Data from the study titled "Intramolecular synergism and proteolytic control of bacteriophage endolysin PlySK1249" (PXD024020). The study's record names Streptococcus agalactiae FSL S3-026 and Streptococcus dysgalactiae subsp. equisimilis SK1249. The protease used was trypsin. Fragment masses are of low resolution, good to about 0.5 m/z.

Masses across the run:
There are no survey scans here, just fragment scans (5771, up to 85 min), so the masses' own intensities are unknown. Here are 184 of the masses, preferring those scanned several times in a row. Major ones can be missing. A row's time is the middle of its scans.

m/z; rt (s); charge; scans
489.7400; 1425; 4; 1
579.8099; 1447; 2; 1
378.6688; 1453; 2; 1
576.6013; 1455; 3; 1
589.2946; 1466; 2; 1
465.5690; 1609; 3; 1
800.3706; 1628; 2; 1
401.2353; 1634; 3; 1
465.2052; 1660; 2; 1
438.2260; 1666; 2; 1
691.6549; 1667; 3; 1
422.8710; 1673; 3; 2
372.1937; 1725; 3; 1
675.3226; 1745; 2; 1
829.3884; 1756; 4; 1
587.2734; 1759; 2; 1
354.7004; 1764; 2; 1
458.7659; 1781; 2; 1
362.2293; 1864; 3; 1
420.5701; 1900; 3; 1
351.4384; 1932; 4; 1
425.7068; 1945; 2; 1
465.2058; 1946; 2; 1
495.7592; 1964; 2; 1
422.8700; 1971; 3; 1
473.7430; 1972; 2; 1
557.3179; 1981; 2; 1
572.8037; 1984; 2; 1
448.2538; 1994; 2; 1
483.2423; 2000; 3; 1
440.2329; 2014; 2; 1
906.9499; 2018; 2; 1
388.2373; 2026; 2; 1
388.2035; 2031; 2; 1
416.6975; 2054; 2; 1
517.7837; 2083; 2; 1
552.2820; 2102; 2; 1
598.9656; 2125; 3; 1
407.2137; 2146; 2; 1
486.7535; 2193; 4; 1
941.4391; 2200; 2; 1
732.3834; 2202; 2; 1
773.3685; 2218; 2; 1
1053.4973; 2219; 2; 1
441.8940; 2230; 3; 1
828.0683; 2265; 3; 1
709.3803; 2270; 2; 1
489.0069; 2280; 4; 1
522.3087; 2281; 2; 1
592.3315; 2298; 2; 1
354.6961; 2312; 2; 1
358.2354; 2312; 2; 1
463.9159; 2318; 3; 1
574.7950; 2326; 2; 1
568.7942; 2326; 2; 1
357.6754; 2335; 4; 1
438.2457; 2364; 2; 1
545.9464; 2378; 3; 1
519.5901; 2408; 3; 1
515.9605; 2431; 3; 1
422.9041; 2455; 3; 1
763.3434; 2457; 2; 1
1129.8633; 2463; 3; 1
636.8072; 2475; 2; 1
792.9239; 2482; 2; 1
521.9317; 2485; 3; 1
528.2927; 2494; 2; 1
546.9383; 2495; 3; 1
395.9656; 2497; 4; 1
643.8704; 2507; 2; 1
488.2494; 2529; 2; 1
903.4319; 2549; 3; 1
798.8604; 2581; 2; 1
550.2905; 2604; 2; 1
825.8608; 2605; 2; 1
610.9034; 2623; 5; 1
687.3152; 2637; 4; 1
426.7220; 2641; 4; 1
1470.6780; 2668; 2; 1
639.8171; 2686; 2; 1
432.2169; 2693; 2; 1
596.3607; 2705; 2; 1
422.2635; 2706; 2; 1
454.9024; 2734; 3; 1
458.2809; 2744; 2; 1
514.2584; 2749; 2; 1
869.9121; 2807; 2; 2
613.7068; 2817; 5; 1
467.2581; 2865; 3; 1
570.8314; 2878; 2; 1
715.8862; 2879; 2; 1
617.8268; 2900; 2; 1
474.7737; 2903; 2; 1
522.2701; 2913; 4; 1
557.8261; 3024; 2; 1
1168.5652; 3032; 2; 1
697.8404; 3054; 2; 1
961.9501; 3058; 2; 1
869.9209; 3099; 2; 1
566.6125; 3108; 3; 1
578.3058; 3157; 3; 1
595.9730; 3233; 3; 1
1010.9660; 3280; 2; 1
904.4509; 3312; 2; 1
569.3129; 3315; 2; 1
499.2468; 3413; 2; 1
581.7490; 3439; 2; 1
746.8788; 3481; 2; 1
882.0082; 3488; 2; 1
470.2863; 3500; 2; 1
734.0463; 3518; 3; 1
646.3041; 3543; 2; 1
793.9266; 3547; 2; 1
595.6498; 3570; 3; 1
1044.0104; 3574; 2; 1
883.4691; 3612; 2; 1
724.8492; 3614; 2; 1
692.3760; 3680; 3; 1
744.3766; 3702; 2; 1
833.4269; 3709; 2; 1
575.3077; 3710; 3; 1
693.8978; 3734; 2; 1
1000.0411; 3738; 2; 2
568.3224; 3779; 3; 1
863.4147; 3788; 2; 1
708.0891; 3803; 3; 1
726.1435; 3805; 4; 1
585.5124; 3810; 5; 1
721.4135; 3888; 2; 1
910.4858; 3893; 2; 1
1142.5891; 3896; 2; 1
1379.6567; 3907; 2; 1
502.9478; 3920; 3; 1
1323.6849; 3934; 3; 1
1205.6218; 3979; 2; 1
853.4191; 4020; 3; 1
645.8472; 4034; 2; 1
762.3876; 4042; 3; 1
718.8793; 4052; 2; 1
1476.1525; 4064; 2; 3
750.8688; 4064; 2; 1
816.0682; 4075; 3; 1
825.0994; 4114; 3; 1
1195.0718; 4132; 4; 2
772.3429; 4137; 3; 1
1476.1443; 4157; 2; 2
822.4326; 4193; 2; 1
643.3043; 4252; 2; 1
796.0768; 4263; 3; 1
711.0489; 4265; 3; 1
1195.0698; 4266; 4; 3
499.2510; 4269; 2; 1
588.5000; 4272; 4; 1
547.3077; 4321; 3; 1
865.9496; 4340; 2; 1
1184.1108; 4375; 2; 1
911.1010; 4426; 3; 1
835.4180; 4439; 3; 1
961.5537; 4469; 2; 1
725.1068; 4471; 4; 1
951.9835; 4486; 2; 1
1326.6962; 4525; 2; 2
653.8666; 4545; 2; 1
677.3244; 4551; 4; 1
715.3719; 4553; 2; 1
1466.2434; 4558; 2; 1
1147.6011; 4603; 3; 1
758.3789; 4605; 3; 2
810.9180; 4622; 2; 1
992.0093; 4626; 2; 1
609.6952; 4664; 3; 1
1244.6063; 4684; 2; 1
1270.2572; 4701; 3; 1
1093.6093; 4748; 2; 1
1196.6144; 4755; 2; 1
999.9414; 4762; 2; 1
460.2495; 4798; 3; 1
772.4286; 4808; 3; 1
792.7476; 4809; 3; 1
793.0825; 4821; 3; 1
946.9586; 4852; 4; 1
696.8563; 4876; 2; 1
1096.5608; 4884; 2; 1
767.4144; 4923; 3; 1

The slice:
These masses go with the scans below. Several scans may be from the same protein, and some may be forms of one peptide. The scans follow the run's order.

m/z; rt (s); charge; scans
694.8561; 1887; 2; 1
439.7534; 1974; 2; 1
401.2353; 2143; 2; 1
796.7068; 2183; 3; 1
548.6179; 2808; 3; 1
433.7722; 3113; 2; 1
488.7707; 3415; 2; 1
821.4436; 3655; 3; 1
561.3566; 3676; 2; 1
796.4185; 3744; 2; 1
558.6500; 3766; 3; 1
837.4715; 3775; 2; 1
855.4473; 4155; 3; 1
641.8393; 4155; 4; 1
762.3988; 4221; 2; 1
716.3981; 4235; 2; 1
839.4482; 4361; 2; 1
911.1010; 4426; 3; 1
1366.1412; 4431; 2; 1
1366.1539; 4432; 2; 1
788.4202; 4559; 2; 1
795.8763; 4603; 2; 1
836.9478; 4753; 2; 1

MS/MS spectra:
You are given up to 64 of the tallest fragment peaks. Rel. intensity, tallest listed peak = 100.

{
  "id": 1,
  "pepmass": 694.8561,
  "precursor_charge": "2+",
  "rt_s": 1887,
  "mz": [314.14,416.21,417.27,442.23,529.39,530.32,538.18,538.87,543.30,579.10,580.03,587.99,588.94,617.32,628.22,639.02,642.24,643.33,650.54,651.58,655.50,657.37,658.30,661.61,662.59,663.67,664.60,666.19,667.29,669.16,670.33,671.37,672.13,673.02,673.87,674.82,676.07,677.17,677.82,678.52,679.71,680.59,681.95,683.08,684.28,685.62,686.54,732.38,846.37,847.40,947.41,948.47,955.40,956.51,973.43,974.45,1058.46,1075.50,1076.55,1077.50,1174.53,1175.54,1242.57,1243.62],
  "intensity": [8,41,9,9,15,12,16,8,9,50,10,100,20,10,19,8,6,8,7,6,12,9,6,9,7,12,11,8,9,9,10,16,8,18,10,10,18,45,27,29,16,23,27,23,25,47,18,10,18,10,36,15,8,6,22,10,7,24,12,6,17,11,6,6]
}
Assignments: no ion series assigned
ID: unassigned

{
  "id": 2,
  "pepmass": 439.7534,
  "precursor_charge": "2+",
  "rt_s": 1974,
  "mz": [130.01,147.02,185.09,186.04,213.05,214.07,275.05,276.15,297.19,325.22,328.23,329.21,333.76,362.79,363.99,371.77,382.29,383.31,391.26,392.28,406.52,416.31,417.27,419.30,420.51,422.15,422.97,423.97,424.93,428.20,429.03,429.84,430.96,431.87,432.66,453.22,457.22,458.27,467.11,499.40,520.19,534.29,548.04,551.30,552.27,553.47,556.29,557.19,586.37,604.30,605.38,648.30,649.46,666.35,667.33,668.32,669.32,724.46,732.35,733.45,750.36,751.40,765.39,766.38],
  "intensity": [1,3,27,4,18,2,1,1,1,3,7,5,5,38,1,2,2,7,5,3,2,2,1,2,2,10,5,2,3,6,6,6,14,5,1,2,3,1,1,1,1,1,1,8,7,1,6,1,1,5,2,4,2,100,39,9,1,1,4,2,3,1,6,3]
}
Assignments: y1 = 147.02 | a2 = 185.09 | b2 = 213.05 | b3 = 328.23 | y5²⁺ = 333.76 | y6²⁺ = 383.31 | y3 = 422.15 | precursor-H2O²⁺ = 430.96 | b4 = 457.22 | b4 M+1 = 458.27 | y4 = 551.30 | b5 = 604.30 | b5 M+1 = 605.38 | y5-H2O = 648.30 | y5 = 666.35 | y5 M+1 = 667.33 | b6 = 732.35 | b6 M+1 = 733.45 | y6 = 765.39 | y6 M+1 = 766.38
ID: LVDEFKK, 0.99
From: Phage protein (NCTC9828_01440, A0AB74H6N8)

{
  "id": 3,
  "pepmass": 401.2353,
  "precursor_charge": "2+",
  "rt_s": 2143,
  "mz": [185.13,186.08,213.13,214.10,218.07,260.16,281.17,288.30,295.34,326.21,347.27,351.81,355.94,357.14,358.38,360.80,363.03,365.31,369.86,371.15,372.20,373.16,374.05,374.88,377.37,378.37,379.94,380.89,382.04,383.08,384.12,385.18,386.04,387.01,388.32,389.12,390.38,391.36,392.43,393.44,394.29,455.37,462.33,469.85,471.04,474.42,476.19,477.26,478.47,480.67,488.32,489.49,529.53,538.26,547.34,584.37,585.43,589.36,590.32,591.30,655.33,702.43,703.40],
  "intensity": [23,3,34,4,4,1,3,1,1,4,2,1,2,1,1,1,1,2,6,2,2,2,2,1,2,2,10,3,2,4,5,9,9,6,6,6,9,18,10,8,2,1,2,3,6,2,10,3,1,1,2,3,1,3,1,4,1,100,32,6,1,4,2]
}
Assignments: no ion series assigned
ID: unassigned

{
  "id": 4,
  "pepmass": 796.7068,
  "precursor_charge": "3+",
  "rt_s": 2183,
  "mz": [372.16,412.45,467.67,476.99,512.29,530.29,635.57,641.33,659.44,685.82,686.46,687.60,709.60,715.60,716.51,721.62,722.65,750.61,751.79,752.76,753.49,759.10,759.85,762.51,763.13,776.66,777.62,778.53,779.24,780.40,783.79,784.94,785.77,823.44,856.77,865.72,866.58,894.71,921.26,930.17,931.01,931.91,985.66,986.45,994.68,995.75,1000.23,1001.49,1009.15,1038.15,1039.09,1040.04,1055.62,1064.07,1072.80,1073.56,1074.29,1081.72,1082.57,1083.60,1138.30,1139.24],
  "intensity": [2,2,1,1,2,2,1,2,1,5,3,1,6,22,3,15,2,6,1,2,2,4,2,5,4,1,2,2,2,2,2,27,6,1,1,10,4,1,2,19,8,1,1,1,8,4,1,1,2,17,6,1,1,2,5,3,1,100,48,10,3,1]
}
Assignments: y7²⁺ = 412.45 | b5 = 530.29 | y12²⁺ = 685.82 | y19³⁺ = 721.62 | y13²⁺ = 750.61 | y15²⁺ = 865.72 | y16²⁺ = 930.17 | y17²⁺ = 994.68 | b18²⁺ = 1009.15 | y18²⁺ = 1038.15 | y19²⁺ or y9 = 1081.72 | y20²⁺ = 1138.30
ID: LLSSEEETETTSEEPKPEPQK, 0.90
From: Phage protein (NCTC9828_01440, A0AB74H6N8)

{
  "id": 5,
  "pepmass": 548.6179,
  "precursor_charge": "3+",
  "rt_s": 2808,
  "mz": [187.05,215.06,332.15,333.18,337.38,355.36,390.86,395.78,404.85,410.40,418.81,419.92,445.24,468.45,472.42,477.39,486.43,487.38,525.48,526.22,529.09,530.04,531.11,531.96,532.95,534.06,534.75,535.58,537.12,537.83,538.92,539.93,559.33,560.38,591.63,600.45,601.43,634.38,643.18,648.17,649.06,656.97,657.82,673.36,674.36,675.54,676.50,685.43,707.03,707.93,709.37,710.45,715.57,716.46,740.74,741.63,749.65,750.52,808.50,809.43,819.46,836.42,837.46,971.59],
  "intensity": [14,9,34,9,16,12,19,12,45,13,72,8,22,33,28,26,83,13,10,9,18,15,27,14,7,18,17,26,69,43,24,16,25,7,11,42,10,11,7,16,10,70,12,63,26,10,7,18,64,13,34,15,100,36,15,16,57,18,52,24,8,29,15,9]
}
Assignments: b2 = 215.06 | y3 = 332.15 | y6²⁺ = 337.38 | b6²⁺ = 355.36 | b7-H2O²⁺ = 395.78 | b7²⁺ = 404.85 | y7²⁺ = 418.81 | y4 = 445.24 | y8²⁺ = 468.45 | b8-H2O²⁺ or y12³⁺ = 477.39 | b8²⁺ = 486.43 | y5 = 559.33 | y5 M+1 = 560.38 | b10²⁺ = 600.45 | b11²⁺ = 656.97 | y6 = 673.36 | y6 M+1 = 674.36 | b12²⁺ = 685.43 | b6 = 709.37 | b6 M+1 = 710.45 | y12²⁺ = 715.57 | b13²⁺ = 749.65 | b7 = 808.50 | b7 M+1 = 809.43 | y7 = 836.42 | y7 M+1 = 837.46 | b8 = 971.59
ID: TIDHLEVYNNLGQK, 0.99
From: ABC transporter, periplasmic spermidine putrescine-binding protein PotD (TC 3.A.1.11.1) (potD, A0A0H1N0F7)

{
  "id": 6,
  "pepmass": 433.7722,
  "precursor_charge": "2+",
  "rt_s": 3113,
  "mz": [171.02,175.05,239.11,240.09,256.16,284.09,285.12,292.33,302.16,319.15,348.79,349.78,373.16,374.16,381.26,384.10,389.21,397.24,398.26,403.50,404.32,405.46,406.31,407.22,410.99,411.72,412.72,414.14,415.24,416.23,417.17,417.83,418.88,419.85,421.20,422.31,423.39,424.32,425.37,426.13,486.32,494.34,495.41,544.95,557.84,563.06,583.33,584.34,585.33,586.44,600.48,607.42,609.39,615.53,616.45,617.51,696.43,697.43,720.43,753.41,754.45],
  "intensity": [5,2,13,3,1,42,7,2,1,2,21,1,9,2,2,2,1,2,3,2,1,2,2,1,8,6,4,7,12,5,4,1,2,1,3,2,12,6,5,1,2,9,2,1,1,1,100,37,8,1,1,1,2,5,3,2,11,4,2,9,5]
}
Assignments: b2 = 171.02 | b3 = 284.09 | y6²⁺ = 348.79 | y3 = 373.16 | y3 M+1 = 374.16 | b5 = 494.34 | b5 M+1 = 495.41 | y5 = 583.33 | y5 M+1 = 584.34 | y6 = 696.43 | y6 M+1 = 697.43 | y7 = 753.41 | y7 M+1 = 754.45
ID: IGLPIPEK, 0.99
From: Holin (WA45_01310, A0AAW3HUM7)

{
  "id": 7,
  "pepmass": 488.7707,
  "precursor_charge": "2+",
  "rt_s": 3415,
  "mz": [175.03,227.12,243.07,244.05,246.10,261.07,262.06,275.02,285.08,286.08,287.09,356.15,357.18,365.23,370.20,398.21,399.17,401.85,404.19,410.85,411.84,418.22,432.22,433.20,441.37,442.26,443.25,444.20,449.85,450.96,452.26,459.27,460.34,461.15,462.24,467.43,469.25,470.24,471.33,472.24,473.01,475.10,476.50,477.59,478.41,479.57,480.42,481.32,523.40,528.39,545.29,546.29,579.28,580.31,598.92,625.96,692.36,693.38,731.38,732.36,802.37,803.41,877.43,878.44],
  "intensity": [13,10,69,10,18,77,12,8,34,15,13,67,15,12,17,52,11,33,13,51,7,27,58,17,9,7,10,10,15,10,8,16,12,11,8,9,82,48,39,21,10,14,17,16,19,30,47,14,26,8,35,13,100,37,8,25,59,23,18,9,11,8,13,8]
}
Assignments: no ion series assigned
ID: no peptide assigned

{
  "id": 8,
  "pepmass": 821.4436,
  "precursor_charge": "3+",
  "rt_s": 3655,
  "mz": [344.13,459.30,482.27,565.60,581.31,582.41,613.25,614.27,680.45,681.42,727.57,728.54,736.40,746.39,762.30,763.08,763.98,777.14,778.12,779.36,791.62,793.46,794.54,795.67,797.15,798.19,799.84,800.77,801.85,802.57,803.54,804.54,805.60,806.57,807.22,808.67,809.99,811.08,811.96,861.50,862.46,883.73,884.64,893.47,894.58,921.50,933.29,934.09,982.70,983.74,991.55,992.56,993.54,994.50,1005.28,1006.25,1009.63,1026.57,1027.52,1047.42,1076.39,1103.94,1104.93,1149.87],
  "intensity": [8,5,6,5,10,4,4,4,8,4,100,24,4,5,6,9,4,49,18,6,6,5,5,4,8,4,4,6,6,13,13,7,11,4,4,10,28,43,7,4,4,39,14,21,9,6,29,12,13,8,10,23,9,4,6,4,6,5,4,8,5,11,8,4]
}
Assignments: b4-NH3 = 482.27 | b5-NH3 = 581.31 | b5-NH3 M+1 = 582.41 | b6-NH3 = 680.45 | b6-NH3 M+1 = 681.42 | y15²⁺ = 727.57 | y16²⁺ = 777.14 | b7-H2O = 793.46 | y18²⁺ = 883.73 | b8-NH3 = 893.47 | b8-NH3 M+1 = 894.58 | y10 = 921.50 | y19²⁺ = 933.29 | y20²⁺ = 982.70 | b9-H2O = 991.55 | y11 = 992.56 | y11 M+1 = 993.54 | b9 = 1009.63 | y22²⁺ = 1103.94
ID: QQLEVVNVVPNLHAGGSGQVAAFK, 0.99
From: UPF0340 protein gbs0102 (gbs0102, Q8E7Q2)

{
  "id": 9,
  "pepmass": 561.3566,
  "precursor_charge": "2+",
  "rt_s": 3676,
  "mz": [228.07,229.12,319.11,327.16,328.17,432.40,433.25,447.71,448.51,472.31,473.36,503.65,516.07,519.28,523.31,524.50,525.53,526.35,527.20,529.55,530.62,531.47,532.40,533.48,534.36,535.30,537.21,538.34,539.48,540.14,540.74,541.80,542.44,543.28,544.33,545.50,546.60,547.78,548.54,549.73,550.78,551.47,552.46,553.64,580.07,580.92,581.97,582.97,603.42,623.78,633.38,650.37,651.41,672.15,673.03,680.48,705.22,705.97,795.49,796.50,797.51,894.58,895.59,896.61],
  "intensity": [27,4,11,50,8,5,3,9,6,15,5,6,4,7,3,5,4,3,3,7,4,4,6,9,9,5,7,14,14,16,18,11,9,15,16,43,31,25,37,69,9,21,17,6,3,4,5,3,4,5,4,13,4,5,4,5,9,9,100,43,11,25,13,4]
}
Assignments: b2 = 228.07 | b3 = 327.16 | y8²⁺ = 447.71 | y4 = 472.31 | y4 M+1 = 473.36 | b5-H2O = 519.28 | b5 = 537.21 | b6-NH3 = 633.38 | b6 = 650.37 | b6 M+1 = 651.41 | y6-H2O = 680.48 | y7 = 795.49 | y7 M+1 = 796.50 | y8 = 894.58 | y8 M+1 = 895.59
ID: VQVPLIPISR, 0.55; alternatively none of these, 0.45
From: UPF0340 protein gbs0102 (gbs0102, Q8E7Q2), if the peptide is right

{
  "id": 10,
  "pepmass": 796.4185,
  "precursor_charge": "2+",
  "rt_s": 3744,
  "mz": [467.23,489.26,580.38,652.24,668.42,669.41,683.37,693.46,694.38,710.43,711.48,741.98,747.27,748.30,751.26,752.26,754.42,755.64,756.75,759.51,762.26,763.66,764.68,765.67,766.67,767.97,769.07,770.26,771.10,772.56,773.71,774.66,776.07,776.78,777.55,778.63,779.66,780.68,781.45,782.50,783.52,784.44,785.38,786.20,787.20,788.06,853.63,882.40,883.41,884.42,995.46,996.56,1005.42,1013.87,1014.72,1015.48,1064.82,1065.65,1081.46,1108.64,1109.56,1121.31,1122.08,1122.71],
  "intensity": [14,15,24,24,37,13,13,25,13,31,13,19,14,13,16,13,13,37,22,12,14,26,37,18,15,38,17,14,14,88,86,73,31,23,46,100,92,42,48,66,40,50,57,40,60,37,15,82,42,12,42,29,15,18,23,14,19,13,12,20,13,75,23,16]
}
Assignments: b4-NH3 = 467.23 | b5-NH3 = 580.38 | y6 = 652.24 | b6-NH3 = 693.46 | b6-NH3 M+1 = 694.38 | b6 = 710.43 | b6 M+1 = 711.48 | y7 = 781.45 | precursor-H2O²⁺ = 787.20 | y8 = 882.40 | y8 M+1 = 883.41 | y9 = 995.46 | y9 M+1 = 996.56 | y10 = 1108.64 | y10 M+1 = 1109.56
ID: QLLELITEM(ox)EGTAK, 0.90
From: Phage protein (NCTC9828_01440, A0AB74H6N8)

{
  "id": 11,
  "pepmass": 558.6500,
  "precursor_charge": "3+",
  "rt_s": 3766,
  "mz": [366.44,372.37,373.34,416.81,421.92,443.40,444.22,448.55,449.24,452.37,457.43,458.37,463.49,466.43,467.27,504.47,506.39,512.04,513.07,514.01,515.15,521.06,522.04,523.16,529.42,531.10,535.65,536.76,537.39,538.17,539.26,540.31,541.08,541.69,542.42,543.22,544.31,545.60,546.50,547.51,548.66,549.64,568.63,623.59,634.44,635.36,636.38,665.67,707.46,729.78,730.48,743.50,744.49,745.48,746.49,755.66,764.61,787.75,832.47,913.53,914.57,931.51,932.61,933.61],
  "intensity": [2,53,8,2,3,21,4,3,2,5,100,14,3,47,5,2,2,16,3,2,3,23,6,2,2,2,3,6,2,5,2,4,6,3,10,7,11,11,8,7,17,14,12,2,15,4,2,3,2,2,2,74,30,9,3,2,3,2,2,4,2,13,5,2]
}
Assignments: y7²⁺ = 372.37 | y8²⁺ = 421.92 | b8-H2O²⁺ = 457.43 | b8²⁺ = 466.43 | y10-H2O²⁺ = 512.04 | y10²⁺ or y14³⁺ = 521.06 | b5 = 634.44 | b5 M+1 = 635.36 | y7 = 743.50 | y7 M+1 = 744.49 | b7 = 832.47 | b8 = 931.51 | b8 M+1 = 932.61
ID: NKYDIPTVPGLMVVK, 0.99
From: Transport accessory protein (AX245_10360, R4ZCP8)

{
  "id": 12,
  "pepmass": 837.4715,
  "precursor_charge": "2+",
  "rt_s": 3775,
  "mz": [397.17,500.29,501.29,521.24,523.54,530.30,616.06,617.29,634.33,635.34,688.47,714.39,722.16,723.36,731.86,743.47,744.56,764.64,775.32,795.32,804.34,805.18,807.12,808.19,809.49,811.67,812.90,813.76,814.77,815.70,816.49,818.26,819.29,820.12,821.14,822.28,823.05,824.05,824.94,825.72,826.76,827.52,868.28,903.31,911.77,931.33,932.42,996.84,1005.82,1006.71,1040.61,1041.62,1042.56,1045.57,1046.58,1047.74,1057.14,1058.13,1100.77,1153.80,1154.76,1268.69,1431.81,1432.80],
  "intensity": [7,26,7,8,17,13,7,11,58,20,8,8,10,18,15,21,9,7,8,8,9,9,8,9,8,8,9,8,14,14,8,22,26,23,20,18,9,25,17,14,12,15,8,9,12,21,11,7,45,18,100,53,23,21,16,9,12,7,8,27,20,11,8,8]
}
The same neutral mass as scan 11, at another charge and at about the same time. Recurring here: scan 11's b5, b8 and y7.
Assignments: b4 = 521.24 | b5-NH3 = 617.29 | b5 = 634.33 | b5 M+1 = 635.34 | b6-NH3 = 714.39 | y7 = 743.47 | y7 M+1 = 744.56 | b14²⁺ = 764.64 | b8 = 931.33 | b8 M+1 = 932.42 | y10 = 1040.61 | y10 M+1 = 1041.62 | y11 = 1153.80 | y11 M+1 = 1154.76 | y12 = 1268.69 | y13 = 1431.81 | y13 M+1 = 1432.80
ID: NKYDIPTVPGLMVVK, 0.99
From: Transport accessory protein (AX245_10360, R4ZCP8)

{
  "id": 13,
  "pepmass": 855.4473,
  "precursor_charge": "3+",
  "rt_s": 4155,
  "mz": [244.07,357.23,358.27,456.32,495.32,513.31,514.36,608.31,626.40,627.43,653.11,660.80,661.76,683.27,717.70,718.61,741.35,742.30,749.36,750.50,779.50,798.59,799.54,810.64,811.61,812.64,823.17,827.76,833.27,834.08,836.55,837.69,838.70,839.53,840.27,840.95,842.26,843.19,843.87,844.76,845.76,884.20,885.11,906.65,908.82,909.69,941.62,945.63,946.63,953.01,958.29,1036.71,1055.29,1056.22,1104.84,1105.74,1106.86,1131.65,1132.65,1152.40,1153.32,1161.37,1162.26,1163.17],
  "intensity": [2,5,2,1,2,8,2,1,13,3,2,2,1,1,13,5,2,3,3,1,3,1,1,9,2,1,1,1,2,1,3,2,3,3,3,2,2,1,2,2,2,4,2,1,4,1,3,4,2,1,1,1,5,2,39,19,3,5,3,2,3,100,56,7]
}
Assignments: y3 = 357.23 | y3 M+1 = 358.27 | b13²⁺ = 717.70 | b6 = 749.36 | b6 M+1 = 750.50 | b14²⁺ = 810.64 | b15²⁺ = 884.20 | y16²⁺ = 908.82 | b16²⁺ = 941.62 | y8 = 945.63 | y8 M+1 = 946.63 | b18²⁺ = 1055.29 | b19²⁺ = 1104.84 | y9 = 1131.65 | y9 M+1 = 1132.65 | b20²⁺ = 1161.37
ID: HLHYVVPSEGSNLWFDNIVIPK, 0.90
From: ABC transporter, periplasmic spermidine putrescine-binding protein PotD (TC 3.A.1.11.1) (potD, A0A0H1N0F7)

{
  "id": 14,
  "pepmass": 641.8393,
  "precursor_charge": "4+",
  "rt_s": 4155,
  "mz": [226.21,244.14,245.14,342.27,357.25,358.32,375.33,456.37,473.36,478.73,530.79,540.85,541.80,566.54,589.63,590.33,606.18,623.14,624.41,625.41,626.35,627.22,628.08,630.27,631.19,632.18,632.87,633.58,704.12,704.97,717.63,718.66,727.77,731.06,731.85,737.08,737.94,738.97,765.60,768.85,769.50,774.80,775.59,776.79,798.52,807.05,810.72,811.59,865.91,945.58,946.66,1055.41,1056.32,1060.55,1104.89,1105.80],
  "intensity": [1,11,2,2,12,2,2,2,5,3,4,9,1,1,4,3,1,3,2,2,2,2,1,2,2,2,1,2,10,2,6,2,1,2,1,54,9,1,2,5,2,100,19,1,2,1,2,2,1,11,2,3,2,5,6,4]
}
Same neutral mass as scan 13, in a different charge state and at about the same time. The peaks in common include that scan's b13²⁺, b14²⁺, b18²⁺, b19²⁺, y3 and y8.
Assignments: y2 = 244.14 | y6²⁺ = 342.27 | y3 = 357.25 | y3 M+1 = 358.32 | y8²⁺ = 473.36 | b13³⁺ = 478.73 | b14³⁺ = 540.85 | y10²⁺ = 623.14 | b5-H2O = 632.18 | b18³⁺ = 704.12 | b13²⁺ = 717.63 | b19³⁺ = 737.08 | b20³⁺ = 774.80 | y7 = 798.52 | b14²⁺ = 810.72 | y8 = 945.58 | y8 M+1 = 946.66 | b18²⁺ = 1055.41 | b19²⁺ = 1104.89
ID: HLHYVVPSEGSNLWFDNIVIPK, 0.90
From: ABC transporter, periplasmic spermidine putrescine-binding protein PotD (TC 3.A.1.11.1) (potD, A0A0H1N0F7)

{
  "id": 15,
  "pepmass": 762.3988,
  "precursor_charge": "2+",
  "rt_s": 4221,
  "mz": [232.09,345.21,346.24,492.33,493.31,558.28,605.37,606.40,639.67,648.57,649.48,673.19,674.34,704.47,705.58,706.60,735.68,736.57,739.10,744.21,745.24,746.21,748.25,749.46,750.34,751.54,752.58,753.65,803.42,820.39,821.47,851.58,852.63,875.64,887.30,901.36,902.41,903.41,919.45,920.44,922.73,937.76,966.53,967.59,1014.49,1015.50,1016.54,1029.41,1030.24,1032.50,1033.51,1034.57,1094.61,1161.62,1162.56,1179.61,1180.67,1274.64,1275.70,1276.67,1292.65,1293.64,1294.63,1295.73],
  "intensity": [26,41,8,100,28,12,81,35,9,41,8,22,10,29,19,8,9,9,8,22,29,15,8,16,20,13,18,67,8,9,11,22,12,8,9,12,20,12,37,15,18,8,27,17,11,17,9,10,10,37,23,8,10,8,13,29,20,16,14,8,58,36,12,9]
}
Assignments: y2 = 232.09 | y3 = 345.21 | y4 = 492.33 | y4 M+1 = 493.31 | b5 = 558.28 | y5 = 605.37 | y5 M+1 = 606.40 | y11²⁺ = 648.57 | b6 = 673.19 | b6 M+1 = 674.34 | y6 = 704.47 | precursor-H2O²⁺ = 753.65 | b7 = 820.39 | y7 = 851.58 | y7 M+1 = 852.63 | b8-H2O = 901.36 | b8-NH3 = 902.41 | b8-NH3 M+1 = 903.41 | b8 = 919.45 | b8 M+1 = 920.44 | y8 = 966.53 | y8 M+1 = 967.59 | b9-H2O = 1014.49 | b9-NH3 = 1015.50 | b9-NH3 M+1 = 1016.54 | b9 = 1032.50 | b9 M+1 = 1033.51 | y9 = 1094.61 | b10-H2O = 1161.62 | b10-NH3 = 1162.56 | b10 = 1179.61 | b10 M+1 = 1180.67 | b11-H2O = 1274.64 | b11-H2O M+1 = 1275.70 | b11 = 1292.65 | b11 M+1 = 1293.64
ID: IDSNQDFVLFIGR, 0.99
From: Transport accessory protein (AX245_10360, R4ZCP8)

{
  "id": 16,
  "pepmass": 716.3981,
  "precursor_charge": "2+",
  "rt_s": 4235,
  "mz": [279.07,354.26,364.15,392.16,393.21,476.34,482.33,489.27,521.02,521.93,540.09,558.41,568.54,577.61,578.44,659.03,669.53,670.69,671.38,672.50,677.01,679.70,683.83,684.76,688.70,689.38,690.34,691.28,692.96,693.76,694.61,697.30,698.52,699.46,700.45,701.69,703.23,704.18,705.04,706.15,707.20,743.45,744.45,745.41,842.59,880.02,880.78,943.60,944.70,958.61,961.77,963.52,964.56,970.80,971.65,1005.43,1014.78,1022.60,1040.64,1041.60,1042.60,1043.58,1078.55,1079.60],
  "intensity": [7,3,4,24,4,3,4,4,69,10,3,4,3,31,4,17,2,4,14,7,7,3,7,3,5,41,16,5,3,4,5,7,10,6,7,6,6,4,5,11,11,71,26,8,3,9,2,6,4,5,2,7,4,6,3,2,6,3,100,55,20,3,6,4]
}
Relative to scan 11, this peptide measures about 242.15 Da lighter. Shared peaks include that scan's y7. Moved by the same mass: that scan's b5 to 392.16 (b3 here), b8 to 689.38 (b6 here).
Assignments: b2 = 279.07 | a3 = 364.15 | b3 = 392.16 | b3 M+1 = 393.21 | y4 = 476.34 | b4 = 489.27 | y10²⁺ = 521.02 | y11²⁺ = 577.61 | b6-H2O = 671.38 | b6-H2O M+1 = 672.50 | b6 = 689.38 | b6 M+1 = 690.34 | precursor-H2O²⁺ = 707.20 | y7 = 743.45 | y7 M+1 = 744.45 | y8 = 842.59 | y9 = 943.60 | y9 M+1 = 944.70 | y10-H2O = 1022.60 | y10 = 1040.64 | y10 M+1 = 1041.60
ID: YDIPTVPGLMVVK, 0.99
From: Transport accessory protein (AX245_10360, R4ZCP8)

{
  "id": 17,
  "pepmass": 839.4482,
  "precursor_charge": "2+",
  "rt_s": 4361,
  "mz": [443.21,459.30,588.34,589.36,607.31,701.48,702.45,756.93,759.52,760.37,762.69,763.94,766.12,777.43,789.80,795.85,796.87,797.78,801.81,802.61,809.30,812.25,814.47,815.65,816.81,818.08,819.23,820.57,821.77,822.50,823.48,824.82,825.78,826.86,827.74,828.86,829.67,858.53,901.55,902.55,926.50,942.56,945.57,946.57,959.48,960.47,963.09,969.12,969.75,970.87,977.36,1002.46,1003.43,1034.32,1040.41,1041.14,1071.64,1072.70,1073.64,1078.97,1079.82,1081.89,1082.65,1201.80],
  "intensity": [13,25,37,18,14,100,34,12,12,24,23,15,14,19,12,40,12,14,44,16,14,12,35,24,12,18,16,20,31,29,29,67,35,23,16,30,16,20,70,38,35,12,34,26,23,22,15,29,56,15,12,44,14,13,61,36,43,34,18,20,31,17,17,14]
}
Assignments: y4 = 459.30 | y5 = 588.34 | b5 = 607.31 | y6 = 701.48 | y6 M+1 = 702.45 | b7-NH3 = 760.37 | b7 = 777.43 | y7 = 814.47 | y7 M+1 = 815.65 | y8 = 901.55 | y8 M+1 = 902.55 | b9-H2O = 959.48 | y10 = 1071.64 | y10 M+1 = 1072.70
ID: YLSNEGLSILENAVR, 0.90
From: Holin (WA45_01310, A0AAW3HUM7)

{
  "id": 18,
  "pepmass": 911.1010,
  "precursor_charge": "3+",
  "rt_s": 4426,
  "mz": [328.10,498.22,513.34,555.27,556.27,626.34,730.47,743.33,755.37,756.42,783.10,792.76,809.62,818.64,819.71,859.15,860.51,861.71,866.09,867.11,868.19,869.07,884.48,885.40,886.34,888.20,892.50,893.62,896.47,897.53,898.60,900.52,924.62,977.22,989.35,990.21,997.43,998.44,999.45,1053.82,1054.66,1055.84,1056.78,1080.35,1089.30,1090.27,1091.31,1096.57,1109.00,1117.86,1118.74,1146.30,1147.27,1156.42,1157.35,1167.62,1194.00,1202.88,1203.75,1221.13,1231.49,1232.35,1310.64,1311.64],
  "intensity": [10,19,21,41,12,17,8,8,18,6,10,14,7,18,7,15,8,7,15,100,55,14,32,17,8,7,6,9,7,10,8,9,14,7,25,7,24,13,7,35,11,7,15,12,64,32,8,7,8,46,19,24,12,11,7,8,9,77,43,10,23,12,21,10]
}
Assignments: y3 = 328.10 | y5 = 498.22 | y6 = 555.27 | y6 M+1 = 556.27 | y7 = 626.34 | y8 = 755.37 | y8 M+1 = 756.42 | b15²⁺ = 783.10 | b16-H2O²⁺ = 809.62 | b16²⁺ = 818.64 | b17-H2O²⁺ = 859.15 | b26³⁺ = 867.11 | y9 = 884.48 | y9 M+1 = 885.40 | b9 = 892.50 | b18²⁺ = 924.62 | y19²⁺ = 977.22 | b19²⁺ = 989.35 | y10 = 997.43 | y10 M+1 = 998.44 | b20²⁺ = 1053.82 | b21²⁺ = 1089.30 | y11 = 1096.57 | b22²⁺ = 1117.86 | b23²⁺ = 1146.30 | y23²⁺ = 1156.42 | y12 = 1167.62 | b24²⁺ = 1202.88 | b25²⁺ = 1231.49
ID: YGAESLSALATEHYAAVLEEAGGIGHD, 0.99
From: Phage protein (NCTC9828_01440, A0AB74H6N8)

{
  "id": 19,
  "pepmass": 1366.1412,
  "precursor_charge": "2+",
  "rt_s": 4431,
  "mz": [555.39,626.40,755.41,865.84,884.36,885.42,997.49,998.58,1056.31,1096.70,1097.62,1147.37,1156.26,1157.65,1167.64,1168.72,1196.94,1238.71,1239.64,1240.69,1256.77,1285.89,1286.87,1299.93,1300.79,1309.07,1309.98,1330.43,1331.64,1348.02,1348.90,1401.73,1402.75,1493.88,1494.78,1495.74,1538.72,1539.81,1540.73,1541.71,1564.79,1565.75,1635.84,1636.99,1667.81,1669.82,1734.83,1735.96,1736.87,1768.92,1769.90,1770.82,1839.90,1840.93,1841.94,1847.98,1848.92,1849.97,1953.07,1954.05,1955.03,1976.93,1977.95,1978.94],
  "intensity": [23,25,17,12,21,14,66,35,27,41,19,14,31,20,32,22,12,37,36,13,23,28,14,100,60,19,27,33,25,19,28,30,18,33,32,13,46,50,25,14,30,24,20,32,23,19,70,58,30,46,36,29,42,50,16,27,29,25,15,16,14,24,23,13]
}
Same neutral mass as scan 18, in a different charge state and at about the same time. The peaks in common include that scan's y6, y7, y8, y9, y10, y11, y12 and y23²⁺.
Assignments: y6 = 555.39 | y7 = 626.40 | y8 = 755.41 | y9 = 884.36 | y9 M+1 = 885.42 | y10 = 997.49 | y10 M+1 = 998.58 | y21²⁺ = 1056.31 | y11 = 1096.70 | y11 M+1 = 1097.62 | y23²⁺ = 1156.26 | y12 = 1167.64 | y12 M+1 = 1168.72 | y13 = 1238.71 | y13 M+1 = 1239.64 | b26²⁺ = 1299.93 | y14 = 1401.73 | y14 M+1 = 1402.75 | b14 = 1493.88 | b14 M+1 = 1494.78 | y15 = 1538.72 | y15 M+1 = 1539.81 | b15 = 1564.79 | b15 M+1 = 1565.75 | b16 = 1635.84 | y16 = 1667.81 | b17 = 1734.83 | b17 M+1 = 1735.96 | y17 = 1768.92 | y17 M+1 = 1769.90 | y18 = 1839.90 | y18 M+1 = 1840.93 | b18 = 1847.98 | b18 M+1 = 1848.92 | y19 = 1953.07 | y19 M+1 = 1954.05 | b19 = 1976.93 | b19 M+1 = 1977.95
ID: YGAESLSALATEHYAAVLEEAGGIGHD, 0.99
From: Phage protein (NCTC9828_01440, A0AB74H6N8)

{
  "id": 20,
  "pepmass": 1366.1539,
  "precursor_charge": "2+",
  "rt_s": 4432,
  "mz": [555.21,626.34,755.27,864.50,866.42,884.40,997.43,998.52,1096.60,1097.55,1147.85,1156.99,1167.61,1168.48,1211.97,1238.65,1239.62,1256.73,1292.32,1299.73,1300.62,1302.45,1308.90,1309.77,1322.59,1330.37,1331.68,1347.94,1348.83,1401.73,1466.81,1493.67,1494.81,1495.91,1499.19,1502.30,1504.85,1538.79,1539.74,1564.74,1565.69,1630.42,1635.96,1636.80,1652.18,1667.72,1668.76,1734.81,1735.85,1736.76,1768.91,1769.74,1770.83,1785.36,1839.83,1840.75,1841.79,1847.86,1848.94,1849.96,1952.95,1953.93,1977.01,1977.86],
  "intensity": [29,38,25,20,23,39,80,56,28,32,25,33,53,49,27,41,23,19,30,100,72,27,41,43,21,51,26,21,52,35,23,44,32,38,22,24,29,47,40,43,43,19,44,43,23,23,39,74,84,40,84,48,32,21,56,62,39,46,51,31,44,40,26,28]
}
The same neutral mass as scan 18, in a different charge state and at about the same time. Recurring here: scan 18's y6, y7, y8, y9, y10, y11 and y12.
Assignments: y6 = 555.21 | y7 = 626.34 | y8 = 755.27 | a9 = 864.50 | y9-H2O = 866.42 | y9 = 884.40 | y10 = 997.43 | y10 M+1 = 998.52 | y11 = 1096.60 | y12 = 1167.61 | y12 M+1 = 1168.48 | y13 = 1238.65 | y13 M+1 = 1239.62 | b26²⁺ = 1299.73 | y14 = 1401.73 | b14 = 1493.67 | b14 M+1 = 1494.81 | y15 = 1538.79 | y15 M+1 = 1539.74 | b15 = 1564.74 | b15 M+1 = 1565.69 | y16 = 1667.72 | b17 = 1734.81 | b17 M+1 = 1735.85 | y17 = 1768.91 | y17 M+1 = 1769.74 | y18 = 1839.83 | y18 M+1 = 1840.75 | b18 = 1847.86 | b18 M+1 = 1848.94 | y19 = 1952.95 | y19 M+1 = 1953.93 | b19 = 1977.01 | b19 M+1 = 1977.86
ID: YGAESLSALATEHYAAVLEEAGGIGHD, 0.99
From: Phage protein (NCTC9828_01440, A0AB74H6N8)

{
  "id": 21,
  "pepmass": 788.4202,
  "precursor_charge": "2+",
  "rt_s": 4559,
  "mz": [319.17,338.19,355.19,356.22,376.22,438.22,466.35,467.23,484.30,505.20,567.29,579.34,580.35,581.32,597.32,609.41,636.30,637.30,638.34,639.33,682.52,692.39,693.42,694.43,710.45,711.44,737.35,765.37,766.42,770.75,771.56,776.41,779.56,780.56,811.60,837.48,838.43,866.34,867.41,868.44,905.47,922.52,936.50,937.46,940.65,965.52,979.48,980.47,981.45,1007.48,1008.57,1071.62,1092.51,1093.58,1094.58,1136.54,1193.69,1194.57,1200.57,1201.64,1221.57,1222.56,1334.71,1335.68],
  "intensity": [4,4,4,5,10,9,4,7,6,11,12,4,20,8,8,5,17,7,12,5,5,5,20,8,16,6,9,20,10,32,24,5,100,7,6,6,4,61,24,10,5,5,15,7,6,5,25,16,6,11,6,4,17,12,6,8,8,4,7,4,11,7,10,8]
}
Relative to scan 10, the neutral mass is about 16.00 Da lighter. Shared peaks include scan 10's b6. Shifted by that mass: that scan's y6 to 636.30, y7 to 765.37, y8 to 866.34, y9 to 979.48, y10 to 1092.51.
Assignments: y3 = 319.17 | b3-NH3 = 338.19 | b3 = 355.19 | y4 = 376.22 | b4-H2O = 466.35 | b4-NH3 = 467.23 | b4 = 484.30 | y5 = 505.20 | b5-H2O = 579.34 | b5-NH3 = 580.35 | b5-NH3 M+1 = 581.32 | b5 = 597.32 | y6 = 636.30 | y6 M+1 = 637.30 | a6 = 682.52 | b6-H2O = 692.39 | b6-NH3 = 693.42 | b6-NH3 M+1 = 694.43 | b6 = 710.45 | b6 M+1 = 711.44 | y7 = 765.37 | y7 M+1 = 766.42 | precursor-H2O²⁺ = 779.56 | b7 = 811.60 | y8 = 866.34 | y8 M+1 = 867.41 | b8-H2O = 922.52 | b8 = 940.65 | y9 = 979.48 | y9 M+1 = 980.47 | b9 = 1071.62 | y10 = 1092.51 | y10 M+1 = 1093.58 | b10 = 1200.57 | b10 M+1 = 1201.64 | y11 = 1221.57 | y11 M+1 = 1222.56 | y12 = 1334.71 | y12 M+1 = 1335.68
ID: QLLELITEMEGTAK, 0.99
From: Phage protein (NCTC9828_01440, A0AB74H6N8)

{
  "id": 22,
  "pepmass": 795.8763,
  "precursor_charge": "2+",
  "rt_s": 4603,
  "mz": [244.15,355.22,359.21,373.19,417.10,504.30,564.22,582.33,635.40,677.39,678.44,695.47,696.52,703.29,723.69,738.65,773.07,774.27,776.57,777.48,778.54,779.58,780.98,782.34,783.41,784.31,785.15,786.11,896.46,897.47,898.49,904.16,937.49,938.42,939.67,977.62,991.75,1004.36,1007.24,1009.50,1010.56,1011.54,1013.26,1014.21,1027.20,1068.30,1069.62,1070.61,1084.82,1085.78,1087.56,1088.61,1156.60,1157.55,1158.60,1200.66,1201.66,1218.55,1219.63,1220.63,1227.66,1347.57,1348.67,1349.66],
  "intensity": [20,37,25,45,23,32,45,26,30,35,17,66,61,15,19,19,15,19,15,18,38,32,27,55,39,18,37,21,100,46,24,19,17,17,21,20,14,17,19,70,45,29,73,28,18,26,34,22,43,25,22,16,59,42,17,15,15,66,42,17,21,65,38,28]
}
Assignments: y2 = 244.15 | y3 = 373.19 | b4-H2O = 417.10 | y4 = 504.30 | b5-H2O = 564.22 | b5 = 582.33 | y5 = 635.40 | b6-H2O = 677.39 | b6-H2O M+1 = 678.44 | b6 = 695.47 | y6 = 782.34 | y7 = 896.46 | y7 M+1 = 897.47 | y8 = 1009.50 | y8 M+1 = 1010.56 | b9 = 1087.56 | b9 M+1 = 1088.61 | y9 = 1156.60 | y9 M+1 = 1157.55 | b10 = 1218.55 | b10 M+1 = 1219.63 | y10 = 1227.66 | b11 = 1347.57 | b11 M+1 = 1348.67
ID: EAYAFINFMMEPK, 0.99
From: ABC transporter, periplasmic spermidine putrescine-binding protein PotD (TC 3.A.1.11.1) (potD, A0A0H1N0F7)

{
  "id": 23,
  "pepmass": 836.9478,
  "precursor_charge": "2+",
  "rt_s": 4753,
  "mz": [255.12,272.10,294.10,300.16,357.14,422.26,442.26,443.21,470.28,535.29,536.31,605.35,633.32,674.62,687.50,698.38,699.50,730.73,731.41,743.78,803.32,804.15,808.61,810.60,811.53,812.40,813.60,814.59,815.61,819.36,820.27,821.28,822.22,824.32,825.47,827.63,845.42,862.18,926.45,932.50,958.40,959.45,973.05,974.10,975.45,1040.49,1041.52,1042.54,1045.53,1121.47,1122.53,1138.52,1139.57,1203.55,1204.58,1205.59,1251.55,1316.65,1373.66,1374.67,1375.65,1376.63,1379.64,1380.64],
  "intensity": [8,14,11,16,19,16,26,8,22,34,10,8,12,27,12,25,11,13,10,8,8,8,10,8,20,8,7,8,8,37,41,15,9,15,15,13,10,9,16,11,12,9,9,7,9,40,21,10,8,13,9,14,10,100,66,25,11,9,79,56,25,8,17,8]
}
Assignments: a2 = 272.10 | y2 = 294.10 | b2 = 300.16 | b3 = 357.14 | y3 = 422.26 | a4 = 442.26 | b4 = 470.28 | y4 = 535.29 | y4 M+1 = 536.31 | a5 = 605.35 | b5 = 633.32 | y11²⁺ = 687.50 | y5 = 698.38 | y5 M+1 = 699.50 | y6 = 811.53 | y6 M+1 = 812.40 | b7-NH3 = 845.42 | y7 = 926.45 | b8-NH3 = 958.40 | b8-NH3 M+1 = 959.45 | b8 = 975.45 | y8 = 1040.49 | y8 M+1 = 1041.52 | b9-NH3 = 1121.47 | b9-NH3 M+1 = 1122.53 | b9 = 1138.52 | b9 M+1 = 1139.57 | y9 = 1203.55 | y9 M+1 = 1204.58 | b10 = 1251.55 | y10 = 1316.65 | y11 = 1373.66 | y11 M+1 = 1374.67 | b11 = 1379.64 | b11 M+1 = 1380.64
ID: WLGIYNDLYLQFK, 0.90
From: ABC transporter, periplasmic spermidine putrescine-binding protein PotD (TC 3.A.1.11.1) (potD, A0A0H1N0F7)

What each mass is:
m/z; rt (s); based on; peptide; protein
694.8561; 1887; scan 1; not assigned; -
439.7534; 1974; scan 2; LVDEFKK; Phage protein (A0AB74H6N8)
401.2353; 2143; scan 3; not assigned; -
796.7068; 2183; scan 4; LLSSEEETETTSEEPKPEPQK; Phage protein (A0AB74H6N8)
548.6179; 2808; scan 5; TIDHLEVYNNLGQK; potD
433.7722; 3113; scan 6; IGLPIPEK; Holin (A0AAW3HUM7)
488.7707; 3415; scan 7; not assigned; -
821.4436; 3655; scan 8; QQLEVVNVVPNLHAGGSGQVAAFK; gbs0102
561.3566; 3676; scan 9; VQVPLIPISR (uncertain); gbs0102, if the peptide is right
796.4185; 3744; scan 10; QLLELITEM(ox)EGTAK; Phage protein (A0AB74H6N8)
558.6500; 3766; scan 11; NKYDIPTVPGLMVVK; Transport accessory protein (R4ZCP8)
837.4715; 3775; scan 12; NKYDIPTVPGLMVVK; Transport accessory protein (R4ZCP8)
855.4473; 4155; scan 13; HLHYVVPSEGSNLWFDNIVIPK; potD
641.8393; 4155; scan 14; HLHYVVPSEGSNLWFDNIVIPK; potD
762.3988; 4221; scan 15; IDSNQDFVLFIGR; Transport accessory protein (R4ZCP8)
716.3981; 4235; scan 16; YDIPTVPGLMVVK; Transport accessory protein (R4ZCP8)
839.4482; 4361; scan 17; YLSNEGLSILENAVR; Holin (A0AAW3HUM7)
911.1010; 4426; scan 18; YGAESLSALATEHYAAVLEEAGGIGHD; Phage protein (A0AB74H6N8)
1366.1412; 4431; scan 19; YGAESLSALATEHYAAVLEEAGGIGHD; Phage protein (A0AB74H6N8)
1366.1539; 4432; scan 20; YGAESLSALATEHYAAVLEEAGGIGHD; Phage protein (A0AB74H6N8)
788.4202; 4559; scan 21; QLLELITEMEGTAK; Phage protein (A0AB74H6N8)
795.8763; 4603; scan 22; EAYAFINFMMEPK; potD
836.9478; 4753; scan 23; WLGIYNDLYLQFK; potD

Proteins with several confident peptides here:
- Scans 2, 4, 10, 18, 19, 20 and 21: 4 peptides of Phage protein (NCTC9828_01440, A0AB74H6N8). These scans cover residues 6-19, 24-51 and 81-107 of its 107 residues.
- Scans 5, 13, 14, 22 and 23: 4 peptides of ABC transporter, periplasmic spermidine putrescine-binding protein PotD (TC 3.A.1.11.1) (potD, A0A0H1N0F7). These scans cover residues 249-270, 277-289 and 327-353 of its 357 residues.
- Scans 6 and 17: 2 peptides of Holin (WA45_01310, A0AAW3HUM7). These scans cover residues 98-120 of its 134 residues.
- Scans 11, 12, 15 and 16: 3 peptides of Transport accessory protein (AX245_10360, R4ZCP8). These scans cover residues 23-35 and 78-92 of its 114 residues.